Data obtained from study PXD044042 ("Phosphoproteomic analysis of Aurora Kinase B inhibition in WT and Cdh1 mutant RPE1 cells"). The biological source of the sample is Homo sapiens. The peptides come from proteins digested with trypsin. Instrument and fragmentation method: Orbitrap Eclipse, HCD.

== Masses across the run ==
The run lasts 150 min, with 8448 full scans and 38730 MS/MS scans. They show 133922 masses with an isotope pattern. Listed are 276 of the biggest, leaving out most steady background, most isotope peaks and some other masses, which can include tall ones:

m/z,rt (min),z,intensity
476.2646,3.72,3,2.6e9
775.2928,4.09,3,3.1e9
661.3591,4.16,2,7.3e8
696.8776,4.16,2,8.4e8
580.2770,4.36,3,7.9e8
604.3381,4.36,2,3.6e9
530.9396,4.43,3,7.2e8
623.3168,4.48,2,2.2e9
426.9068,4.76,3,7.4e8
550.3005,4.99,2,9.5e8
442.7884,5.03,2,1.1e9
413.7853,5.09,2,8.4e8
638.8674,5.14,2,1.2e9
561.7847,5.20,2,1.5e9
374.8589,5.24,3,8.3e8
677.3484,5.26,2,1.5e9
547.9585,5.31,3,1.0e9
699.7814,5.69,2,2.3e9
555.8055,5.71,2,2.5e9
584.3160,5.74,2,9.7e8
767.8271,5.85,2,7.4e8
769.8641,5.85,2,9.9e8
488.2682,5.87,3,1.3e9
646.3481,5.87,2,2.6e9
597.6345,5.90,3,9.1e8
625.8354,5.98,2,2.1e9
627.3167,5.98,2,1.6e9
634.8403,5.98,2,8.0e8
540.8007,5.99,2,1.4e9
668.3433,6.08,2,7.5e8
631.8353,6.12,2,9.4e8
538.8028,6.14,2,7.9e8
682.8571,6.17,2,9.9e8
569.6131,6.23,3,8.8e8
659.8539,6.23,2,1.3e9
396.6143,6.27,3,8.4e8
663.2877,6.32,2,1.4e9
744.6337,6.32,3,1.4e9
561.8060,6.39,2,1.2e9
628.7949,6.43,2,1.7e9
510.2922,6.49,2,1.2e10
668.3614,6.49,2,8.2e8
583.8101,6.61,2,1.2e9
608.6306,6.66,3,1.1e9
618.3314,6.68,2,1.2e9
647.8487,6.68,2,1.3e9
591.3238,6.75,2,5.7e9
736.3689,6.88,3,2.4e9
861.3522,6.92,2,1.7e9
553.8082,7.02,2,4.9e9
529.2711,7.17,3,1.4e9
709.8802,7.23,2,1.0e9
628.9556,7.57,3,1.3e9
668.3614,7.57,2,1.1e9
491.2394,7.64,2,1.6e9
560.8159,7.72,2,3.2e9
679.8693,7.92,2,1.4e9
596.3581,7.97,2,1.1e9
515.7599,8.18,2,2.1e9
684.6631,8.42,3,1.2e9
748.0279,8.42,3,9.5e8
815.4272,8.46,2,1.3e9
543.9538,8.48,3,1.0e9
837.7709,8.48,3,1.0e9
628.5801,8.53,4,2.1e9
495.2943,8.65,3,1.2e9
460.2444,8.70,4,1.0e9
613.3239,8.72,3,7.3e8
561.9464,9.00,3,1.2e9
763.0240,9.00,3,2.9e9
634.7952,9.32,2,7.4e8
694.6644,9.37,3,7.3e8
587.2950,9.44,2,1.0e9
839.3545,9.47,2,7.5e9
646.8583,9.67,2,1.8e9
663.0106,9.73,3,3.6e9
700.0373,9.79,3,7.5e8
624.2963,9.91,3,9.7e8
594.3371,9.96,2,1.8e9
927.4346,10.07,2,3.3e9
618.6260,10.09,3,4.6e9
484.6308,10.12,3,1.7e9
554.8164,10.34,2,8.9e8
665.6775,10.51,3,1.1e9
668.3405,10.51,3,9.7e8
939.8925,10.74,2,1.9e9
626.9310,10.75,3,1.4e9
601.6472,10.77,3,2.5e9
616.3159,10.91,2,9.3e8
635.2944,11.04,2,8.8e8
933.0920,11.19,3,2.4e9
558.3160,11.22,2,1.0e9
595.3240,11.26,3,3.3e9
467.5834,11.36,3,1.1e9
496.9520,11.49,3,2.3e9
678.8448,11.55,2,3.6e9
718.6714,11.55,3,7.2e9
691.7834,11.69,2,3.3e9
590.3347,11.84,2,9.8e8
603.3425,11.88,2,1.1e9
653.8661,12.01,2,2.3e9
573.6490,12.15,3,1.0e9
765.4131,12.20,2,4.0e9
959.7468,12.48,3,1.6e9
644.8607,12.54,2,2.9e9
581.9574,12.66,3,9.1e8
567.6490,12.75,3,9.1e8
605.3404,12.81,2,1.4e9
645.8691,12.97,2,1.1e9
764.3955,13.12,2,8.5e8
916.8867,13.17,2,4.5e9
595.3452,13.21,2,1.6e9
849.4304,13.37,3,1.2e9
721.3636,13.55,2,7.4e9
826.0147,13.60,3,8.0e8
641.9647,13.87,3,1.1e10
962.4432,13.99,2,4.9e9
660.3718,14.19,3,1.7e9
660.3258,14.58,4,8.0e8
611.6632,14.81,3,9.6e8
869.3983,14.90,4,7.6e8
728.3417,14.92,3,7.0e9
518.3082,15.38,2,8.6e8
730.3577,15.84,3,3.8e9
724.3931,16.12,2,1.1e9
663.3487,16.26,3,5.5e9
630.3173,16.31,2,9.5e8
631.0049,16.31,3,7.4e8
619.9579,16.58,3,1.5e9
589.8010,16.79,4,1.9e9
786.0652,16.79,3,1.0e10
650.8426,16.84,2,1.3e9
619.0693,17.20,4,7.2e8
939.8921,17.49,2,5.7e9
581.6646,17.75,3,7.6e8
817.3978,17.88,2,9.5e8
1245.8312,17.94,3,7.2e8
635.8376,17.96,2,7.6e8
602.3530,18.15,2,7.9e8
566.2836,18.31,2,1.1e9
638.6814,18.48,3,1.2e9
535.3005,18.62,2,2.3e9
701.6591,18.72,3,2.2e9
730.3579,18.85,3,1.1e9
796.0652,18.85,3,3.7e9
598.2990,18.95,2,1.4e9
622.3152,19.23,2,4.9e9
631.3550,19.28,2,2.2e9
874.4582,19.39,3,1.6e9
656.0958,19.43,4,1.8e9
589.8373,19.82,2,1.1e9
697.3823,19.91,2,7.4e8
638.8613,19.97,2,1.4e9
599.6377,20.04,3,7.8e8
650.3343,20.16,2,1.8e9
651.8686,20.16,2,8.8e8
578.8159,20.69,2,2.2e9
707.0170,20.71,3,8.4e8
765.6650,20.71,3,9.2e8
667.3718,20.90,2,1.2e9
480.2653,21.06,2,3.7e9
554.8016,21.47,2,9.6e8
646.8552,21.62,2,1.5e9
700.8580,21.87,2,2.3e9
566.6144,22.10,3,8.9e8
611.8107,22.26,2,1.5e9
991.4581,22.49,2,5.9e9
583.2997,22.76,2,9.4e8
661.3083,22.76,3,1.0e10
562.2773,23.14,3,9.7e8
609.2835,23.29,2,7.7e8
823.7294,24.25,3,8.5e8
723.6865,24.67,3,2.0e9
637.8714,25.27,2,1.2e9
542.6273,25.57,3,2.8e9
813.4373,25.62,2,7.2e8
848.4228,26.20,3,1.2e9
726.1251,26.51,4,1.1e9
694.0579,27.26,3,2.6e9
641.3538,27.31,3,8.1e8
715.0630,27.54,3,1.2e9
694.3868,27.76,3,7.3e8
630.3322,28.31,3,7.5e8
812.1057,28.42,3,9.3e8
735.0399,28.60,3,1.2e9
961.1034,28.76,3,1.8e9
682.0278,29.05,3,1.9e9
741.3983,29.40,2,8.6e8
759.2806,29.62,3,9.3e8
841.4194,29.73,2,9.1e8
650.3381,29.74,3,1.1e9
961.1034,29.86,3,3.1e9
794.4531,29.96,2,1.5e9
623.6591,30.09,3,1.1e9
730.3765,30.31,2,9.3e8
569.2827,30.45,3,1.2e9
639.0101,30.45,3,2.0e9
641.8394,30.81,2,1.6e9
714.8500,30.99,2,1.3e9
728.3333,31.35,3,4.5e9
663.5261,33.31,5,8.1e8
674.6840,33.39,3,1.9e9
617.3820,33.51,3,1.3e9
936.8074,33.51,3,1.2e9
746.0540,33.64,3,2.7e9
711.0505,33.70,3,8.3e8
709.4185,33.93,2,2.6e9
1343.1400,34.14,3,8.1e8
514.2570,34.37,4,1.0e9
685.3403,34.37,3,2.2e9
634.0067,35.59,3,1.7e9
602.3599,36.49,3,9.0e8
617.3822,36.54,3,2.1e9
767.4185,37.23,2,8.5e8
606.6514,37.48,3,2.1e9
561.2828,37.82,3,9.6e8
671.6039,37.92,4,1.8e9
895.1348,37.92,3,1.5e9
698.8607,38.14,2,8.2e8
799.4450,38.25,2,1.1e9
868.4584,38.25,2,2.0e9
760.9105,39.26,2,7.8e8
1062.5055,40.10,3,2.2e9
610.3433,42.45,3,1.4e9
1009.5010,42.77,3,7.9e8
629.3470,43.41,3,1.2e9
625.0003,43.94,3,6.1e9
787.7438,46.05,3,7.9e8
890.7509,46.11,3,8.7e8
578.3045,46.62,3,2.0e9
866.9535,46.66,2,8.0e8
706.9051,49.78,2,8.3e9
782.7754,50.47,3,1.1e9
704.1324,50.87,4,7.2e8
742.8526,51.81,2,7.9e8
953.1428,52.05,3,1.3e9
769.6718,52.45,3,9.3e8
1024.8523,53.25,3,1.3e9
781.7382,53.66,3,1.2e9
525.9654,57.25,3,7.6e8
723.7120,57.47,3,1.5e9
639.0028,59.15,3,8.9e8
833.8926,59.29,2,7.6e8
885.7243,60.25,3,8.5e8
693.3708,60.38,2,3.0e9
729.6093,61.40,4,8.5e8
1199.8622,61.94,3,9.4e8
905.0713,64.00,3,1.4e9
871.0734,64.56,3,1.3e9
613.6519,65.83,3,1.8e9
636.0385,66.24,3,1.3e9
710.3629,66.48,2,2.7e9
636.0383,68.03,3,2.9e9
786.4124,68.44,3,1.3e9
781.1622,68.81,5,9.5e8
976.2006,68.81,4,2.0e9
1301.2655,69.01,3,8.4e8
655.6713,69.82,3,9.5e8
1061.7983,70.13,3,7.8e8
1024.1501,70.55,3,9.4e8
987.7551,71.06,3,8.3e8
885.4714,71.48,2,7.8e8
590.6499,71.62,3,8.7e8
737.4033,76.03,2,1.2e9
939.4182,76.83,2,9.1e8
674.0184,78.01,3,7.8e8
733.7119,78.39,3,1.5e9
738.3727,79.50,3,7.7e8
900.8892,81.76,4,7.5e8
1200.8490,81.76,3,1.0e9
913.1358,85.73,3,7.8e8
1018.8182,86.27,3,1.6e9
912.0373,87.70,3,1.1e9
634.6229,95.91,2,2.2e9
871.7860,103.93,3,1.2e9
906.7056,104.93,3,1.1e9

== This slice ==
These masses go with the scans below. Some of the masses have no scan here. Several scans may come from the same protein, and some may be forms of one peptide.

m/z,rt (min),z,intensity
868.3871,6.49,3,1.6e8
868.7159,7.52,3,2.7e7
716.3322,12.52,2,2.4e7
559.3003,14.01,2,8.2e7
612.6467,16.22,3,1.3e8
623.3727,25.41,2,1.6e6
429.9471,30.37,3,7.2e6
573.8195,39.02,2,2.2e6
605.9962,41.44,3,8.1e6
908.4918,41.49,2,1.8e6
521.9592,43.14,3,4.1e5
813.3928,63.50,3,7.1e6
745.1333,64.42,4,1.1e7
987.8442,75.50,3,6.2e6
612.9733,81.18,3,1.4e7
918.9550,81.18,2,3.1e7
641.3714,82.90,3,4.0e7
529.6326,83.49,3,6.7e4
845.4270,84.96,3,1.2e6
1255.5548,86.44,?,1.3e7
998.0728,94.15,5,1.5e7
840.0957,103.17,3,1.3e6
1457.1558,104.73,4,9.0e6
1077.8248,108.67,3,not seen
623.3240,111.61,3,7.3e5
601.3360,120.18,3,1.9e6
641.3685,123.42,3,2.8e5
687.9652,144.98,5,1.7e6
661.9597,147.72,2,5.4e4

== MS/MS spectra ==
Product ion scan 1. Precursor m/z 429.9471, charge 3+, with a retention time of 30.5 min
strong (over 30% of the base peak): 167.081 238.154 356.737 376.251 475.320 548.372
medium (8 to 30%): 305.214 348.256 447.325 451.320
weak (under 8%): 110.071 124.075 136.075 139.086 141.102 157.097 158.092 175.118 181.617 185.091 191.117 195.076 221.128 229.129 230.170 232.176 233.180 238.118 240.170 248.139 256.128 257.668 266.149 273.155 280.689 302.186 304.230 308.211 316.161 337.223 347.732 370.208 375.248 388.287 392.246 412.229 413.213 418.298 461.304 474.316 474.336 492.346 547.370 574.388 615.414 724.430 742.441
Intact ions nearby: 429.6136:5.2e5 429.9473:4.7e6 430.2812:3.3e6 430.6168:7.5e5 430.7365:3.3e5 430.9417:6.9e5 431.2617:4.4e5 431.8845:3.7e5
Peptide call: [+304.2071]-APVAPPK[+304.2071] - likely, 80%
Peaks accounted for:
- 266.149: APP internal
- 305.214: intact tag
- 348.256: a1
- 376.251: b1
- 451.320: y1
- 548.372: y2

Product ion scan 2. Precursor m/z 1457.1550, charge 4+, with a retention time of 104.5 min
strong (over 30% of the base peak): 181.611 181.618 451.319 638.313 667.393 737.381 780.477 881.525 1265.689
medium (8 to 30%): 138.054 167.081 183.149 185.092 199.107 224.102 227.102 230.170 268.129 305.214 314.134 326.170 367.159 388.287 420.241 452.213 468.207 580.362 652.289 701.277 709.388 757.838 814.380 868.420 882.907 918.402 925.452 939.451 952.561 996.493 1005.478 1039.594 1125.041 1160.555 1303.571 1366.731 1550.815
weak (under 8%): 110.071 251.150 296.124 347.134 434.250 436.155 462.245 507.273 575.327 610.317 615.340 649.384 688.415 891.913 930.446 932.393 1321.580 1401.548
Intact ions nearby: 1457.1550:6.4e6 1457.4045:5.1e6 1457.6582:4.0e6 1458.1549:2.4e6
Peptide call: unknown

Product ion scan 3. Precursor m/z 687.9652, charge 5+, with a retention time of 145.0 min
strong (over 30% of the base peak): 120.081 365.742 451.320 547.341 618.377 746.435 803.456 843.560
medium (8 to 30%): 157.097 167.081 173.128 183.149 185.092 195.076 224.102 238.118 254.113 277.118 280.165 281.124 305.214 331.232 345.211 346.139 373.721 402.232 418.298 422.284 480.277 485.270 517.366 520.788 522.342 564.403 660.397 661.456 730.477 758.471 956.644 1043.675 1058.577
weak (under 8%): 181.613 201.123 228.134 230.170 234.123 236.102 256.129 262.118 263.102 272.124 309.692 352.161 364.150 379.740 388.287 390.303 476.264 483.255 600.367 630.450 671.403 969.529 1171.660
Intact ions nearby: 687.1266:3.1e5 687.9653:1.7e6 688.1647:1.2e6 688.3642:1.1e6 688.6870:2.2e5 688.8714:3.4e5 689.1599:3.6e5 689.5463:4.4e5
Peptide call: [+304.2071]-LEAAGGPSALNFDSPSSLFESLIS[+79.9663]PIK[+304.2071] - confident, 99%
Peaks accounted for:
- 120.081: imm F
- 157.097: PS-CO internal
- 167.081: PS-H2O internal
- 173.128: SL-CO internal
- 185.092: PS internal
- 201.123: SL internal
- 228.134: LN internal
- 234.123: NF-CO internal
- 238.118: PSA-H2O internal
- 254.113: EAA-H2O internal
- 256.129: PSA internal
- 262.118: NF internal
- 263.102: FD internal
- 272.124: EAA internal
- 277.118: FE internal
- 305.214: intact tag
- 331.232: y3(2+)
- 346.139: FES-H2O internal
- 364.150: FES internal
- 365.742: y4-H3PO4(2+)
- 390.303: a1
- 418.298: b1
- 422.284: y5-H3PO4(2+)
- 451.320: y1
- 483.255: PSALN internal
- 522.342: y7-H3PO4(2+)
- 547.341: b2
- 564.403: y2
- 600.367: b3-H2O
- 618.377: b3
- 660.397: y9-H3PO4(2+)
- 661.456: y3
- 671.403: b4-H2O
- 730.477: y4-H3PO4
- 746.435: b5
- 803.456: b6
- 843.560: y5-H3PO4
- 956.644: y6-H3PO4
- 969.529: b8-H2O
- 1043.675: y7-H3PO4
- 1058.577: b9
- 1171.660: b10

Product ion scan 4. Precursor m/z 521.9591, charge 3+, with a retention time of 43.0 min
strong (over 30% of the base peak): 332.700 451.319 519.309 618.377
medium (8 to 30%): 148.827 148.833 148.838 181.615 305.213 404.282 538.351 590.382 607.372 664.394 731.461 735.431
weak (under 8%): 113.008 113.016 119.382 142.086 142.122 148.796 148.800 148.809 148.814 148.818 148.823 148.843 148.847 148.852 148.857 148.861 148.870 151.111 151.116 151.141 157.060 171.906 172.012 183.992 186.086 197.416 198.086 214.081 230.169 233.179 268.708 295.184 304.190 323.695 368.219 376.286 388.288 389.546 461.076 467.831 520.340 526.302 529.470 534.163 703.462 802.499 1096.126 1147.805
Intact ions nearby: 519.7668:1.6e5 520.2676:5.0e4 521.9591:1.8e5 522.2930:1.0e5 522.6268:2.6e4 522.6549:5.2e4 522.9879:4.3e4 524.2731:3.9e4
Peptide call: [+304.2071]-VDVIAGS[+79.9663]SK[+304.2071] - confident, 98%
Peaks accounted for:
- 304.190: y3-H3PO4(2+)
- 305.213: intact tag
- 332.700: y4-H3PO4(2+)
- 368.219: y5-H3PO4(2+)
- 376.286: a1
- 404.282: b1
- 451.319: y1
- 519.309: b2
- 520.340: y2-H2O
- 538.351: y2
- 590.382: a3
- 607.372: y3-H3PO4
- 618.377: b3
- 664.394: y4-H3PO4
- 703.462: a4
- 731.461: b4
- 735.431: y5-H3PO4
- 802.499: b5

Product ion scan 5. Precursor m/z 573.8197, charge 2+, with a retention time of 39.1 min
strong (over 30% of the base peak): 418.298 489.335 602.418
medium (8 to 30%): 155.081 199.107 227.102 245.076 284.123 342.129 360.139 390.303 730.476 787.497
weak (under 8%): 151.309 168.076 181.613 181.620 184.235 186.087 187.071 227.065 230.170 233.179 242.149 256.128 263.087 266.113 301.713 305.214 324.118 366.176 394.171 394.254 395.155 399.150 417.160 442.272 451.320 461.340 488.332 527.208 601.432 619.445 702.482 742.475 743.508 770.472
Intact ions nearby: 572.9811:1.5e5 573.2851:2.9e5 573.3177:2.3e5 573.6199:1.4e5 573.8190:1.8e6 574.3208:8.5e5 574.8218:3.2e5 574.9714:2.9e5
Peptide call: [+304.2071]-LAIQGPED - confident, 99%
Peaks accounted for:
- 155.081: GP internal
- 186.087: QG internal
- 199.107: PE-CO internal
- 227.102: PE internal
- 242.149: IQ internal
- 245.076: y2-H2O
- 263.087: y2
- 266.113: GPE-H2O internal
- 284.123: GPE internal
- 305.214: intact tag
- 342.129: y3-H2O
- 360.139: y3
- 390.303: a1
- 399.150: y4-H2O
- 417.160: y4
- 418.298: b1
- 461.340: a2
- 489.335: b2
- 527.208: y5-H2O
- 602.418: b3
- 702.482: a4
- 730.476: b4
- 770.472: b5-NH3
- 787.497: b5

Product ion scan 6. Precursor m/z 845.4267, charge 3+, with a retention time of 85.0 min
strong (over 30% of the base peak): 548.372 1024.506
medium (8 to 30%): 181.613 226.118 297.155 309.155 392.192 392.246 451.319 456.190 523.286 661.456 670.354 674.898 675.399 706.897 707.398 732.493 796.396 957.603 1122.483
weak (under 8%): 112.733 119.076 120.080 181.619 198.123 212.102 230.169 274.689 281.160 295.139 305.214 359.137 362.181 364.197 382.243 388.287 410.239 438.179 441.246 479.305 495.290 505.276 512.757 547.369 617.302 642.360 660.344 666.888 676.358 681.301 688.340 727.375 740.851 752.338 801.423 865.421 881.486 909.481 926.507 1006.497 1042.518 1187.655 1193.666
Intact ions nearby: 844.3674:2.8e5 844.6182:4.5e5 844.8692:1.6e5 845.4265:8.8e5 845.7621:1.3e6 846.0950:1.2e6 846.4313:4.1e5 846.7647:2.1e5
Peptide call: [+304.2071]-SMFGS[+79.9663]LDPPNM[+15.9949]PQALPK[+304.2071] - confident, 99%
Peaks accounted for:
- 120.080: imm F
- 198.123: PQ-CO internal
- 212.102: PN internal
- 226.118: PQ internal
- 274.689: y2(2+)
- 297.155: PQA internal
- 305.214: intact tag
- 309.155: PPN internal
- 359.137: PNM[+15.9949] internal
- 392.246: b1
- 410.239: PQAL internal
- 451.319: y1
- 456.190: PPNM[+15.9949] internal
- 479.305: y6(2+)
- 495.290: a2
- 505.276: b2-H2O
- 523.286: b2
- 548.372: y2
- 642.360: a3
- 661.456: y3
- 670.354: b3
- 674.898: y10-CH4SO(2+)
- 675.399: y10-CH4SO(2+) iso1
- 681.301: PPNM[+15.9949]PQ internal
- 706.897: y10(2+)
- 707.398: y10(2+) iso1
- 727.375: b4
- 732.493: y4
- 796.396: b5-H3PO4
- 909.481: b6-H3PO4
- 957.603: y6
- 1006.497: y15(2+)
- 1024.506: b7-H3PO4
- 1122.483: b7

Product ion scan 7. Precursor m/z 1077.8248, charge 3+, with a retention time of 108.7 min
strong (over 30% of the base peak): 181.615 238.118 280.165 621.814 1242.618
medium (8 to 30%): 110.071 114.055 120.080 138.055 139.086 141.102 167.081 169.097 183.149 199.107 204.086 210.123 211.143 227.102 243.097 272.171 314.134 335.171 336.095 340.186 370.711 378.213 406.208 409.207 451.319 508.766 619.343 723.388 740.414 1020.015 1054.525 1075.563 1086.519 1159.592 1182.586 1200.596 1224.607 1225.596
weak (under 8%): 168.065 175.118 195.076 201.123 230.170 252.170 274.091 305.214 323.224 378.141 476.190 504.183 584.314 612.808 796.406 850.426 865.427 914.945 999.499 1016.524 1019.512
Peptide call: [+42.0106]-AEAPAS[+79.9663]PAPLS[+79.9663]PLEVELDPEFEPQSRPR - probable, 90%
Peaks accounted for:
- 114.055: b1
- 120.080: imm F
- 175.118: y1
- 243.097: b2
- 272.171: y2
- 314.134: b3
- 336.095: PAS[+79.9663] internal
- 340.186: PLE internal
- 370.711: y6(2+)
- 378.141: PLS[+79.9663] internal
- 504.183: PAS[+79.9663]PA internal
- 508.766: y8(2+)
- 612.808: y10-H2O(2+)
- 621.814: y10(2+)
- 723.388: y6-NH3
- 740.414: y6
- 999.499: y8-NH3
- 1016.524: y8
- 1019.512: y17(2+)
- 1224.607: y10-H2O
- 1225.596: y10-NH3
- 1242.618: y10

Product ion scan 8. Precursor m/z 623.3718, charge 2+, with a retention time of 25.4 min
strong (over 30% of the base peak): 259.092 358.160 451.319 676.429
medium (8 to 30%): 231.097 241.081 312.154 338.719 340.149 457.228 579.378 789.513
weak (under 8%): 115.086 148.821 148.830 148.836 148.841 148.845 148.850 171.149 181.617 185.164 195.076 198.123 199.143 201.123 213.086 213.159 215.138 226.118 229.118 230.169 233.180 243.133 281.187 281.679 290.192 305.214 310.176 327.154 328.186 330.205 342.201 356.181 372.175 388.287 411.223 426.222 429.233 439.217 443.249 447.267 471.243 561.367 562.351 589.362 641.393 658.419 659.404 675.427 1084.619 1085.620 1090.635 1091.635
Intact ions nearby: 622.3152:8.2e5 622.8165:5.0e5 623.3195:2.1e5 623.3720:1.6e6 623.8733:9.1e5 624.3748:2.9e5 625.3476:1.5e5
Peptide call: no peptide assigned

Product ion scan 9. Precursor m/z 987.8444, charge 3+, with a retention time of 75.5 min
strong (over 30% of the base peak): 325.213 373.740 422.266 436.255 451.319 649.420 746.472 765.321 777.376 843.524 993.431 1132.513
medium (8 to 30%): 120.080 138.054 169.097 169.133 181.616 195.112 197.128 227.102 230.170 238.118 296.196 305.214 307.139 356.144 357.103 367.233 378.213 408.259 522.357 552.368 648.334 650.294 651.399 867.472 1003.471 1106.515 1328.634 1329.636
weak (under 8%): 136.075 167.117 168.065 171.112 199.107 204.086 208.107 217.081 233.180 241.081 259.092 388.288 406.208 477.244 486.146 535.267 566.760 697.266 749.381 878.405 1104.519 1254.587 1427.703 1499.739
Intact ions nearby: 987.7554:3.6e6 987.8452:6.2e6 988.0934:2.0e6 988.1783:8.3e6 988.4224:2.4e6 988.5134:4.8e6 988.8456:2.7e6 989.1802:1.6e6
Peptide call: [+304.2071]-MPDEPEEPVVAVSS[+79.9663]PAVPPPTK[+304.2071] - likely, 75% / [+304.2071]-MPDEPEEPVVAVS[+79.9663]SPAVPPPTK[+304.2071] - unlikely, 20%
These differ only in where the modification sits.
Fragments explained for the first candidate:
- 167.117: PP-CO internal
- 169.097: PA internal
- 169.133: PV-CO internal
- 171.112: VA internal
- 195.112: PP internal
- 197.128: PV internal
- 199.107: PT internal
- 227.102: EP internal
- 241.081: EE-H2O internal
- 259.092: EE internal
- 296.196: PVV internal
- 305.214: intact tag
- 325.213: y3(2+)
- 356.144: EPE internal
- 367.233: PVVA internal
- 373.740: y4(2+)
- 408.259: a1
- 422.266: y5(2+)
- 436.255: b1
- 451.319: y1
- 552.368: y2
- 648.334: b3
- 649.420: y3
- 697.266: PDEPEE internal
- 746.472: y4
- 749.381: a4
- 777.376: b4
- 843.524: y5
- 1003.471: b6
- 1104.519: a7
- 1132.513: b7
- 1328.634: b9
- 1329.636: b9 iso1
- 1427.703: b10

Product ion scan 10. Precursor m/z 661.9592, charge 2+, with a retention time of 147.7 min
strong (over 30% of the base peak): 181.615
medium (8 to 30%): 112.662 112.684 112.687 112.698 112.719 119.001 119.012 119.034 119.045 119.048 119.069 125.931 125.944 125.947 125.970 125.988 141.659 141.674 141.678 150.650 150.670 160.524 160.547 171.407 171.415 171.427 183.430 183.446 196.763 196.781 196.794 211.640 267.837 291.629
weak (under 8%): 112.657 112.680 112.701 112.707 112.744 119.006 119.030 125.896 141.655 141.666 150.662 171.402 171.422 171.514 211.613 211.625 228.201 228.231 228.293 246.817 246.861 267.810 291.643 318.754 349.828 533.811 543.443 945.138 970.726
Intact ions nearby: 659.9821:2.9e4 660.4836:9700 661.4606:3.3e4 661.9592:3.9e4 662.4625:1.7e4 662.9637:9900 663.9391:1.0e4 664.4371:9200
Peptide call: unassigned

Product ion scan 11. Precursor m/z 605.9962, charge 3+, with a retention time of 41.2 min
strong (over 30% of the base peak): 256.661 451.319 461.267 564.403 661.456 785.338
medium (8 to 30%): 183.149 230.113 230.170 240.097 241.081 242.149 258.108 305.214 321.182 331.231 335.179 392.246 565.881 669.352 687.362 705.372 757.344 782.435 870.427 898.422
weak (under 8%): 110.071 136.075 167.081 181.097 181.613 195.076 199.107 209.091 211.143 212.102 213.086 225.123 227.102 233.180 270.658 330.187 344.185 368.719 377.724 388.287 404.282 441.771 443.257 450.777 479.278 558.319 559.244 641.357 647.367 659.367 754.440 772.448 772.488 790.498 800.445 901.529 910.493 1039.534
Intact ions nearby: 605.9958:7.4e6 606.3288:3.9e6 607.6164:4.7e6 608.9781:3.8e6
Peptide call: [+304.2071]-SS[+79.9663]PEIQEPIK[+304.2071] - confident, 99%
Peaks accounted for:
- 183.149: PI-CO internal
- 199.107: PE-CO internal
- 209.091: PE-H2O internal
- 211.143: PI internal
- 227.102: PE internal
- 230.113: QE-CO internal
- 240.097: QE-H2O internal
- 242.149: IQ internal
- 258.108: QE internal
- 305.214: intact tag
- 331.231: y3(2+)
- 392.246: b1
- 450.777: y5-H2O(2+)
- 451.319: y1
- 461.267: b2-H3PO4
- 558.319: b3-H3PO4
- 559.244: b2
- 564.403: y2
- 661.456: y3
- 687.362: b4-H3PO4
- 757.344: a4
- 772.488: y4-H2O
- 785.338: b4
- 790.498: y4
- 800.445: b5-H3PO4
- 870.427: a5
- 898.422: b5
- 901.529: y5-NH3

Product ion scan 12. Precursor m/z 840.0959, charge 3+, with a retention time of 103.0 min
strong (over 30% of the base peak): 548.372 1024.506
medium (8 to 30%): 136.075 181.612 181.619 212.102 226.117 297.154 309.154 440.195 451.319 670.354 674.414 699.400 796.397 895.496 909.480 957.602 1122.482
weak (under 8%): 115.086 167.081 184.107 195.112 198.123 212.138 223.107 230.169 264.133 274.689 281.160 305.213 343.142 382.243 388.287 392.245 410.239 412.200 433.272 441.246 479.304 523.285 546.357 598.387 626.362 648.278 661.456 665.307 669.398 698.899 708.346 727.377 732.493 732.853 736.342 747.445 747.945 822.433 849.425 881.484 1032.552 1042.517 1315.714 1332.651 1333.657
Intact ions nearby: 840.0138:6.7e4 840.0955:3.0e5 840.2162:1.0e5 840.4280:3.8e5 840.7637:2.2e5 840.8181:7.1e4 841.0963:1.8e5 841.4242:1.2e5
Compared with scan 6, this peptide measures about 15.99 Da lighter. Recurring here: that scan's b7, y1, y2, y2(2+), y3, y4, y6 and y6(2+). Shifted by that mass, divided by the ion's charge: scan 6's y10(2+) to 698.899.
Peptide call: [+304.2071]-SMFGS[+79.9663]LDPPNMPQALPK[+304.2071] - confident, 99%
Peaks accounted for:
- 184.107: PN-CO internal
- 195.112: PP internal
- 198.123: PQ-CO internal
- 212.102: PN internal
- 226.117: PQ internal
- 274.689: y2(2+)
- 297.154: PQA internal
- 305.213: intact tag
- 309.154: PPN internal
- 343.142: PNM internal
- 392.245: b1
- 410.239: PQAL internal
- 440.195: PPNM internal
- 451.319: y1
- 479.304: y6(2+)
- 523.285: b2
- 548.372: y2
- 661.456: y3
- 665.307: PPNMPQ internal
- 670.354: b3
- 698.899: y10(2+)
- 727.377: b4
- 732.493: y4
- 796.397: b5-H3PO4
- 909.480: b6-H3PO4
- 957.602: y6
- 1024.506: b7-H3PO4
- 1122.482: b7
- 1332.651: b10-H3PO4
- 1333.657: b10-H3PO4 iso1

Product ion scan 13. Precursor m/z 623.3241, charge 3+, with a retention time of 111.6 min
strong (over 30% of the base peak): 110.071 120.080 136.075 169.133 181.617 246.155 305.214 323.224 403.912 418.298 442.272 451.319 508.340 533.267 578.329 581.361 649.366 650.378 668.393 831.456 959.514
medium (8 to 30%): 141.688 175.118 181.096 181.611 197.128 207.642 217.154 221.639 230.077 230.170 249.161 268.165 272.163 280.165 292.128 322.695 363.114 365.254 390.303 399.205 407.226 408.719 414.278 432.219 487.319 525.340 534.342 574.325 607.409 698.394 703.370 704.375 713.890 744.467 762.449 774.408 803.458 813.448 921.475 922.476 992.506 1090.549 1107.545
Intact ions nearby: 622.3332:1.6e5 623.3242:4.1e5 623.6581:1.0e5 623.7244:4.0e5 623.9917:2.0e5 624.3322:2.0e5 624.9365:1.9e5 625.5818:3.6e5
Peptide call: [+304.2071]-IYSYQMALT[+79.9663]PVVV - confident, 99%
Peaks accounted for:
- 136.075: imm Y
- 217.154: y2
- 305.214: intact tag
- 390.303: a1
- 418.298: b1
- 581.361: b2
- 650.378: b3-H2O
- 668.393: b3
- 803.458: a4
- 813.448: b4-H2O
- 831.456: b4
- 959.514: b5
- 1090.549: b6

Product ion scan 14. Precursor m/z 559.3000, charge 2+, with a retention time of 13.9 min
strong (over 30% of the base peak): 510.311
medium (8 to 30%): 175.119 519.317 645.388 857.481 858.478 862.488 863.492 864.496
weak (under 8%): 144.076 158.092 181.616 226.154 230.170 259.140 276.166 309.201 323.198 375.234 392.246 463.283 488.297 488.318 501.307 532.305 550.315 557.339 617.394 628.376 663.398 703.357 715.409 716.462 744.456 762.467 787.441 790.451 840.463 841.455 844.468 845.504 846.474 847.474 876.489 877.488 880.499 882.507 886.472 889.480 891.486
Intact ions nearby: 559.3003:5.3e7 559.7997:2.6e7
Peptide call: [+304.2071]-SAS[+79.9663]LVTR - confident, 99%
Peaks accounted for:
- 158.092: y1-NH3
- 175.119: y1
- 259.140: y2-NH3
- 276.166: y2
- 375.234: y3
- 392.246: b1
- 463.283: b2
- 488.318: y4
- 510.311: parent-H3PO4(2+)
- 532.305: b3-H3PO4
- 557.339: y5-H3PO4
- 628.376: y6-H3PO4
- 645.388: b4-H3PO4
- 744.456: b5-H3PO4
- 845.504: b6-H3PO4

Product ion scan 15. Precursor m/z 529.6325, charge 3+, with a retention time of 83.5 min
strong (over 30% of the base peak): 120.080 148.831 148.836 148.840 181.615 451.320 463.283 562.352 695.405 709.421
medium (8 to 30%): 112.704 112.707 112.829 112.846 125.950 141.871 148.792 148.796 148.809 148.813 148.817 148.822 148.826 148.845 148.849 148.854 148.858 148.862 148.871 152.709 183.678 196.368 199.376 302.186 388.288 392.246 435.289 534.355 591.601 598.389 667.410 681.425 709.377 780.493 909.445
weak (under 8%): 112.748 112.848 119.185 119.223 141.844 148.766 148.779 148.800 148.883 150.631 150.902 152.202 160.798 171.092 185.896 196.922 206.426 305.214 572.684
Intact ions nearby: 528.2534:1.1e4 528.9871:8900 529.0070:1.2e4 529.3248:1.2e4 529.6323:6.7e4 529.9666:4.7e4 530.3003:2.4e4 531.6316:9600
Peptide call: [+304.2071]-SAVFLS[+79.9663]FK[+304.2071] - confident, 99%
Peaks accounted for:
- 120.080: imm F
- 305.214: intact tag
- 392.246: b1
- 435.289: a2
- 451.320: y1
- 463.283: b2
- 534.355: a3
- 562.352: b3
- 598.389: y2
- 667.410: y3-H3PO4
- 681.425: a4
- 709.421: b4
- 780.493: y4-H3PO4

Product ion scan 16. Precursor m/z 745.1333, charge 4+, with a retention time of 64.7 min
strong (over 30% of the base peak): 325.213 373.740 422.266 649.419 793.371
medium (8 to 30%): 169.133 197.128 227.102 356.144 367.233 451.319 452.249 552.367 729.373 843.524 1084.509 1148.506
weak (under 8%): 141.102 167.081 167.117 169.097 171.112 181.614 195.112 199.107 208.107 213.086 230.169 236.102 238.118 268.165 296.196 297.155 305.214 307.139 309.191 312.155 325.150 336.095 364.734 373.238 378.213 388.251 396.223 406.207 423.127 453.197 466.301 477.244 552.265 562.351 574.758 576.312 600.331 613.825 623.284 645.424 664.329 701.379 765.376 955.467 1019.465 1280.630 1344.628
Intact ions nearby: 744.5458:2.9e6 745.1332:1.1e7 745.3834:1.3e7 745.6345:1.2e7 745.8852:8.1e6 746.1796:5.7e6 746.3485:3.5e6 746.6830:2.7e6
Peptide call: [+304.2071]-M[+15.9949]PDEPEEPVVAVSS[+79.9663]PAVPPPTK[+304.2071] - likely, 80% / [+304.2071]-M[+15.9949]PDEPEEPVVAVS[+79.9663]SPAVPPPTK[+304.2071] - unlikely, 20%
These differ only in where the modification sits.
Fragments explained for the first candidate:
- 141.102: PA-CO internal
- 167.117: PP-CO internal
- 169.097: PA internal
- 169.133: PV-CO internal
- 171.112: VA internal
- 195.112: PP internal
- 197.128: PV internal
- 199.107: PT internal
- 213.086: PD internal
- 227.102: EP internal
- 268.165: PAV internal
- 296.196: PVV internal
- 305.214: intact tag
- 325.213: y3(2+)
- 336.095: S[+79.9663]PA internal
- 356.144: EPE internal
- 364.734: y4-H2O(2+)
- 367.233: PVVA internal
- 373.740: y4(2+)
- 422.266: y5(2+)
- 423.127: SS[+79.9663]PA internal
- 451.319: y1
- 452.249: b1
- 453.197: PEEP internal
- 466.301: PVVAV internal
- 552.265: PEEPV internal
- 552.367: y2
- 600.331: b3-CH4SO
- 649.419: y3
- 664.329: b3
- 729.373: b4-CH4SO
- 765.376: a4
- 793.371: b4
- 843.524: y5
- 955.467: b6-CH4SO
- 1019.465: b6
- 1084.509: b7-CH4SO
- 1148.506: b7
- 1280.630: b9-CH4SO
- 1344.628: b9

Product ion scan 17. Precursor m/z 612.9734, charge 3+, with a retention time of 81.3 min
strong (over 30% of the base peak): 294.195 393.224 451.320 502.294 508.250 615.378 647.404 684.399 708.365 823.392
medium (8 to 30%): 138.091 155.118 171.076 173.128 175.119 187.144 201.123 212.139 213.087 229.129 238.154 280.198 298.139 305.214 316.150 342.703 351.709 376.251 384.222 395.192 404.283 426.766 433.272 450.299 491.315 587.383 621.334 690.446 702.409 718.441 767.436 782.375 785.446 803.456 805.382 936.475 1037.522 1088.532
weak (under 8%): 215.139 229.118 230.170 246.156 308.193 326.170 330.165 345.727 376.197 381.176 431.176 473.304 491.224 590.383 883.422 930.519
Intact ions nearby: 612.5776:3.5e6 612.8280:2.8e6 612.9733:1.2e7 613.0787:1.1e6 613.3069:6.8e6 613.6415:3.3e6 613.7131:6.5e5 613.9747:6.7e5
Peptide call: [+304.2071]-AGS[+79.9663]ISTLDSLDFAR - confident, 99%
Peaks accounted for:
- 173.128: IS-CO internal
- 175.119: y1
- 187.144: TL-CO internal
- 201.123: IS internal
- 215.139: TL internal
- 229.118: LD internal
- 229.129: y2-NH3
- 246.156: y2
- 298.139: LDS-H2O internal
- 305.214: intact tag
- 316.150: LDS internal
- 330.165: TLD internal
- 376.197: y3-NH3
- 376.251: b1
- 393.224: y3
- 431.176: DSLD internal
- 433.272: b2
- 491.224: y4-NH3
- 502.294: b3-H3PO4
- 508.250: y4
- 615.378: b4-H3PO4
- 621.334: y5
- 702.409: b5-H3PO4
- 708.365: y6
- 782.375: b5-H2O
- 803.456: b6-H3PO4
- 805.382: y7-H2O
- 823.392: y7
- 883.422: b6-H2O
- 936.475: y8
- 1037.522: y9

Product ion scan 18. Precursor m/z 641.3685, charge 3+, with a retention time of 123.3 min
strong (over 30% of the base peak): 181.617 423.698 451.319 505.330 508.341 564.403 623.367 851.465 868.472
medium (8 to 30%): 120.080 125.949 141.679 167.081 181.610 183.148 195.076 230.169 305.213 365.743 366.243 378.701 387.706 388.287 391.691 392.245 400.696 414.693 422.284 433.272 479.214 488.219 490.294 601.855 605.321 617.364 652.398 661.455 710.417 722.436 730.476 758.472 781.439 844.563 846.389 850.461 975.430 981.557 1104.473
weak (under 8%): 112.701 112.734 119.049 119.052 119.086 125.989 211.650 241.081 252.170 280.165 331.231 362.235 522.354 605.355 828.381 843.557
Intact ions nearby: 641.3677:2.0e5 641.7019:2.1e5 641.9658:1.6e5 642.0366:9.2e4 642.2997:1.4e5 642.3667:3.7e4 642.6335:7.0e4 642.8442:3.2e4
Against scan 3, this peptide measures about 1513.71 Da lighter. The peaks in common include scan 3's y1, y2, y3 and y3(2+).
Peptide call: [+304.2071]-SLFESLIS[+79.9663]PIK[+304.2071] - confident, 99%
Peaks accounted for:
- 120.080: imm F
- 305.213: intact tag
- 331.231: y3(2+)
- 365.743: y4-H3PO4(2+)
- 392.245: b1
- 422.284: y5-H3PO4(2+)
- 451.319: y1
- 505.330: b2
- 564.403: y2
- 652.398: b3
- 661.455: y3
- 730.476: y4-H3PO4
- 781.439: b4
- 843.557: y5-H3PO4
- 850.461: b5-H2O
- 851.465: b5-H2O iso1
- 868.472: b5
- 981.557: b6

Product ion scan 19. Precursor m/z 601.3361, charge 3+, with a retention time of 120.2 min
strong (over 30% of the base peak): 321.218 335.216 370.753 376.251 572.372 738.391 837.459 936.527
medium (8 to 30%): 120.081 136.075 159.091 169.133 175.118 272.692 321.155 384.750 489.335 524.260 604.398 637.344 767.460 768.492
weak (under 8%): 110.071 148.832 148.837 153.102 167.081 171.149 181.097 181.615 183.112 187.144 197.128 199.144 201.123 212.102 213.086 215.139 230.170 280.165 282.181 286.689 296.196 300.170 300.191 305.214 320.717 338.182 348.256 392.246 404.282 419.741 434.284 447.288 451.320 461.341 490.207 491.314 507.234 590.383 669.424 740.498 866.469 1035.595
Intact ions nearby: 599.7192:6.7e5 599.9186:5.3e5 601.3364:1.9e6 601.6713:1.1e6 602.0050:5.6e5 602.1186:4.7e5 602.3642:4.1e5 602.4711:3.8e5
Peptide call: [+304.2071]-ALT[+79.9663]PVVVTLWYR - confident, 99%
Peaks accounted for:
- 136.075: imm Y
- 159.091: imm W
- 169.133: PV-CO internal
- 171.149: VV-CO internal
- 175.118: y1
- 183.112: VT-H2O internal
- 187.144: TL-CO internal
- 197.128: PV internal
- 199.144: VV internal
- 201.123: VT internal
- 215.139: TL internal
- 282.181: VVT-H2O internal
- 296.196: PVV internal
- 300.170: LW internal
- 300.191: VVT internal
- 305.214: intact tag
- 321.155: y2-NH3
- 338.182: y2
- 348.256: a1
- 376.251: b1
- 461.341: a2
- 489.335: b2
- 507.234: y3-NH3
- 524.260: y3
- 572.372: b3-H3PO4
- 637.344: y4
- 669.424: b4-H3PO4
- 738.391: y5
- 768.492: b5-H3PO4
- 837.459: y6
- 866.469: b5
- 936.527: y7
- 1035.595: y8

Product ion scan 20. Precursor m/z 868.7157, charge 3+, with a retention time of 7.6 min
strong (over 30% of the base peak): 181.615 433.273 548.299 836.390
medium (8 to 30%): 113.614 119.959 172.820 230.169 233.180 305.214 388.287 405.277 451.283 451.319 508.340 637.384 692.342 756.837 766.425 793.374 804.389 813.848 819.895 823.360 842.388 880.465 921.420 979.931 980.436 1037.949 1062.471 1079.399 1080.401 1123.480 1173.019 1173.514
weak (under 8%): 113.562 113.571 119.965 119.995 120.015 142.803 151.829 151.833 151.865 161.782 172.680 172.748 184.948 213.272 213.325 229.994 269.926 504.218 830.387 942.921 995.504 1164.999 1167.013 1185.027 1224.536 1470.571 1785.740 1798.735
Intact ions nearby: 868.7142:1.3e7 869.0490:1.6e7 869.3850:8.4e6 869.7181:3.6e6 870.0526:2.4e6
Peptide call: [+304.2071]-QN[+0.9840]GSNDS[+79.9663]DRYSDNEEGK[+304.2071] - probable, 90%
Peaks accounted for:
- 305.214: intact tag
- 405.277: a1
- 433.273: b1
- 451.319: y1
- 508.340: y2
- 548.299: b2
- 637.384: y3
- 766.425: y4
- 793.374: y11-H3PO4(2+)
- 813.848: b12-H3PO4(2+)
- 880.465: y5
- 921.420: b6
- 979.931: y15-H3PO4(2+)
- 995.504: y6
- 1798.735: y12

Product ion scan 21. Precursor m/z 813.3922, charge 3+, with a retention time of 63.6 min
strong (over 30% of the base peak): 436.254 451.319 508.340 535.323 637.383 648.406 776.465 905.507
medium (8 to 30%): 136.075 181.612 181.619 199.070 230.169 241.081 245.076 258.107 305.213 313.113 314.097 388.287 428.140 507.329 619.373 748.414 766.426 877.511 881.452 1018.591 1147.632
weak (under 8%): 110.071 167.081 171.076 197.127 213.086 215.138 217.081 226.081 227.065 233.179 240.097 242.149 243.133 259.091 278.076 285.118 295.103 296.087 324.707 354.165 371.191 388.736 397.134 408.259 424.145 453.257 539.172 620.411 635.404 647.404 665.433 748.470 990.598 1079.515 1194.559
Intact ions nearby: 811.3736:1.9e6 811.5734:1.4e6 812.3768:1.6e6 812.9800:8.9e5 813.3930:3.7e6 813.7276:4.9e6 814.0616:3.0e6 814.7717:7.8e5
Peptide call: [+304.2071]-MVIQEIENS[+79.9663]EDEEGK[+304.2071] - confident, 99%
Peaks accounted for:
- 215.138: EI-CO internal
- 217.081: ED-CO internal
- 227.065: ED-H2O internal
- 240.097: QE-H2O internal
- 241.081: EE-H2O internal
- 242.149: IQ internal
- 243.133: EI internal
- 245.076: ED internal
- 258.107: QE internal
- 259.091: EE internal
- 305.213: intact tag
- 371.191: IQE internal
- 408.259: a1
- 436.254: b1
- 451.319: y1
- 507.329: a2
- 508.340: y2
- 535.323: b2
- 619.373: y3-H2O
- 620.411: a3
- 637.383: y3
- 648.406: b3
- 748.414: y4-H2O
- 748.470: a4
- 766.426: y4
- 776.465: b4
- 877.511: a5
- 881.452: y5
- 905.507: b5
- 990.598: a6
- 1018.591: b6
- 1079.515: y7-H3PO4
- 1147.632: b7

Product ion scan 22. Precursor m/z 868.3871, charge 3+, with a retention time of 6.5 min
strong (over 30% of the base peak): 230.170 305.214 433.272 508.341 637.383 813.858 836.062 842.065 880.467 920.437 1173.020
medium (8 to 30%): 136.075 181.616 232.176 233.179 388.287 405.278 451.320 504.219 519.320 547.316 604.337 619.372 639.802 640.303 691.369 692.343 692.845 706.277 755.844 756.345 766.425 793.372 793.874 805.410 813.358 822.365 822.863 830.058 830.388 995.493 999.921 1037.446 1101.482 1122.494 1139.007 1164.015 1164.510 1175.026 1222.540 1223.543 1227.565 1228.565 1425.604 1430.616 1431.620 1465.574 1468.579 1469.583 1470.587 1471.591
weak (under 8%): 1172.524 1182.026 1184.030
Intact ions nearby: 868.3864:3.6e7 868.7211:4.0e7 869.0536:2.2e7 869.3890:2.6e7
Compared with scan 20, the neutral mass is about 0.99 Da lighter. Recurring here: that scan's b1, y1, y2, y3, y4, y5 and y6. Shifted by that mass: scan 20's b2 to 547.316, b6 to 920.437.
Peptide call: [+304.2071]-QNGSNDSDRYS[+79.9663]DNEEGK[+304.2071] - confident, 99%
Peaks accounted for:
- 136.075: imm Y
- 305.214: intact tag
- 405.278: a1
- 433.272: b1
- 451.320: y1
- 508.341: y2
- 519.320: a2
- 547.316: b2
- 604.337: b3
- 619.372: y3-H2O
- 637.383: y3
- 639.802: b9(2+)
- 640.303: b9(2+) iso1
- 691.369: b4
- 692.343: y9-H3PO4(2+)
- 692.845: y9-H3PO4(2+) iso1
- 755.844: b11-H3PO4(2+)
- 756.345: b11-H3PO4(2+) iso1
- 766.425: y4
- 793.372: y11-H3PO4(2+)
- 793.874: y11-H3PO4(2+) iso1
- 805.410: b5
- 813.358: b12-H3PO4(2+)
- 880.467: y5
- 920.437: b6
- 995.493: y6
- 1122.494: b8

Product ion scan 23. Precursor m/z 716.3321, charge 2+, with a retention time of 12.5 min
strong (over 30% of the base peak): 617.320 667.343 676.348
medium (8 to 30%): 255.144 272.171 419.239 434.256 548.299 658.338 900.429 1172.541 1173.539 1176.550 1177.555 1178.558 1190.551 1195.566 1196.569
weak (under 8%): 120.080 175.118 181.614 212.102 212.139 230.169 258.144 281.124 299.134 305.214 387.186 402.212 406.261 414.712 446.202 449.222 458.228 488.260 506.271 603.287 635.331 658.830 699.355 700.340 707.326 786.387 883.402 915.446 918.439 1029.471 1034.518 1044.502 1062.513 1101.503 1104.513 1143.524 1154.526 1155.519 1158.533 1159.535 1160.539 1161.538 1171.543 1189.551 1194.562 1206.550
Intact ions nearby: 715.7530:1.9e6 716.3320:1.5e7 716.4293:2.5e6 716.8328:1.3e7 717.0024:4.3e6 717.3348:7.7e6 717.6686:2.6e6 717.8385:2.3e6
Peptide call: [+304.2071]-ENS[+79.9663]PNSFPR - confident, 98%
Peaks accounted for:
- 120.080: imm F
- 175.118: y1
- 212.102: PN internal
- 255.144: y2-NH3
- 272.171: y2
- 281.124: PNS-H2O internal
- 299.134: PNS internal
- 305.214: intact tag
- 402.212: y3-NH3
- 406.261: a1
- 419.239: y3
- 434.256: b1
- 446.202: PNSF internal
- 488.260: y4-H2O
- 506.271: y4
- 548.299: b2
- 603.287: y5-NH3
- 617.320: b3-H3PO4
- 667.343: parent-H3PO4(2+)
- 699.355: y6-H2O
- 700.340: y6-NH3
- 707.326: parent-H2O(2+)
- 786.387: y7-H3PO4
- 900.429: y8-H3PO4
- 915.446: b6-H3PO4
- 1062.513: b7-H3PO4

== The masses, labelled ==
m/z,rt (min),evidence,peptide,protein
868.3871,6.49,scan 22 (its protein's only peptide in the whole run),[+304.2071]-QNGSNDSDRYS[+79.9663]DNEEGK[+304.2071],TMPO (rests on one peptide)
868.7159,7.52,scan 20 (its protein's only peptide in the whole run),[+304.2071]-QN[+0.9840]GSNDS[+79.9663]DRYSDNEEGK[+304.2071],TMPO (rests on one peptide)
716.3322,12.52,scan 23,[+304.2071]-ENS[+79.9663]PNSFPR,RELCH
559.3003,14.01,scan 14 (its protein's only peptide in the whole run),[+304.2071]-SAS[+79.9663]LVTR,TAOK3 (rests on one peptide)
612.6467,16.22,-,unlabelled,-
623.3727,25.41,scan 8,unlabelled,-
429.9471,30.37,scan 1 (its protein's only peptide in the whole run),[+304.2071]-APVAPPK[+304.2071] (uncertain),"TTN, if the peptide is right (rests on one peptide)"
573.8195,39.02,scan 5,[+304.2071]-LAIQGPED,MLF2
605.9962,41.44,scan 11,[+304.2071]-SS[+79.9663]PEIQEPIK[+304.2071],RELCH
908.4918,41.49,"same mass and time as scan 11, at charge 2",[+304.2071]-SS[+79.9663]PEIQEPIK[+304.2071],RELCH
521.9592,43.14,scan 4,[+304.2071]-VDVIAGS[+79.9663]SK[+304.2071],BRD4
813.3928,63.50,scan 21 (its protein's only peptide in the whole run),[+304.2071]-MVIQEIENS[+79.9663]EDEEGK[+304.2071],SPAG1 (rests on one peptide)
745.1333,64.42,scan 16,[+304.2071]-M[+15.9949]PDEPEEPVVAVSS[+79.9663]PAVPPPTK[+304.2071] (site uncertain),BRD4
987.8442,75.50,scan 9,[+304.2071]-MPDEPEEPVVAVSS[+79.9663]PAVPPPTK[+304.2071] (site uncertain),BRD4
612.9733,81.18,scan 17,[+304.2071]-AGS[+79.9663]ISTLDSLDFAR,RELCH
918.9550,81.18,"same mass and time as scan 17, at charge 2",[+304.2071]-AGS[+79.9663]ISTLDSLDFAR,RELCH
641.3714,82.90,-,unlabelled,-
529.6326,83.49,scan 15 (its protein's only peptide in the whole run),[+304.2071]-SAVFLS[+79.9663]FK[+304.2071],L3MBTL3 (rests on one peptide)
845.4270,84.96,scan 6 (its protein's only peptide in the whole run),[+304.2071]-SMFGS[+79.9663]LDPPNM[+15.9949]PQALPK[+304.2071],PIK3R4 (rests on one peptide)
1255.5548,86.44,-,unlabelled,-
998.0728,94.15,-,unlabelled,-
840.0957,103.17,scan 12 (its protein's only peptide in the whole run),[+304.2071]-SMFGS[+79.9663]LDPPNMPQALPK[+304.2071],PIK3R4 (rests on one peptide)
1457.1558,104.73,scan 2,unlabelled,-
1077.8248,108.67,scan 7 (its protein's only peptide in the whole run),[+42.0106]-AEAPAS[+79.9663]PAPLS[+79.9663]PLEVELDPEFEPQSRPR,FOXO3B (or a close relative) (rests on one peptide)
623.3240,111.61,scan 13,[+304.2071]-IYSYQMALT[+79.9663]PVVV,CDK4
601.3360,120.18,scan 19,[+304.2071]-ALT[+79.9663]PVVVTLWYR,CDK4
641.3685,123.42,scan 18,[+304.2071]-SLFESLIS[+79.9663]PIK[+304.2071],RIOX2
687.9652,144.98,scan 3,[+304.2071]-LEAAGGPSALNFDSPSSLFESLIS[+79.9663]PIK[+304.2071],RIOX2
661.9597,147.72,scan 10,unlabelled,-

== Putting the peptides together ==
- Scans 3 and 18: 2 peptides of Ribosomal oxygenase 2 (RIOX2, Q8IUF8). These scans cover residues 24-50 of its 465 residues.
- Scans 4, 9 and 16: 2 peptides of Bromodomain-containing protein 4 (BRD4, O60885). These scans cover residues 457-478 and 686-694 of its 1362 residues.
- Scans 11, 17 and 23: 3 peptides of RAB11-binding protein RELCH (RELCH, Q9P260). These scans cover residues 178-191, 243-252 and 451-459 of its 1216 residues.
- Scans 13 and 19: 2 peptides of Cyclin-dependent kinase 4 (CDK4, P11802). These scans cover residues 164-181 of its 303 residues.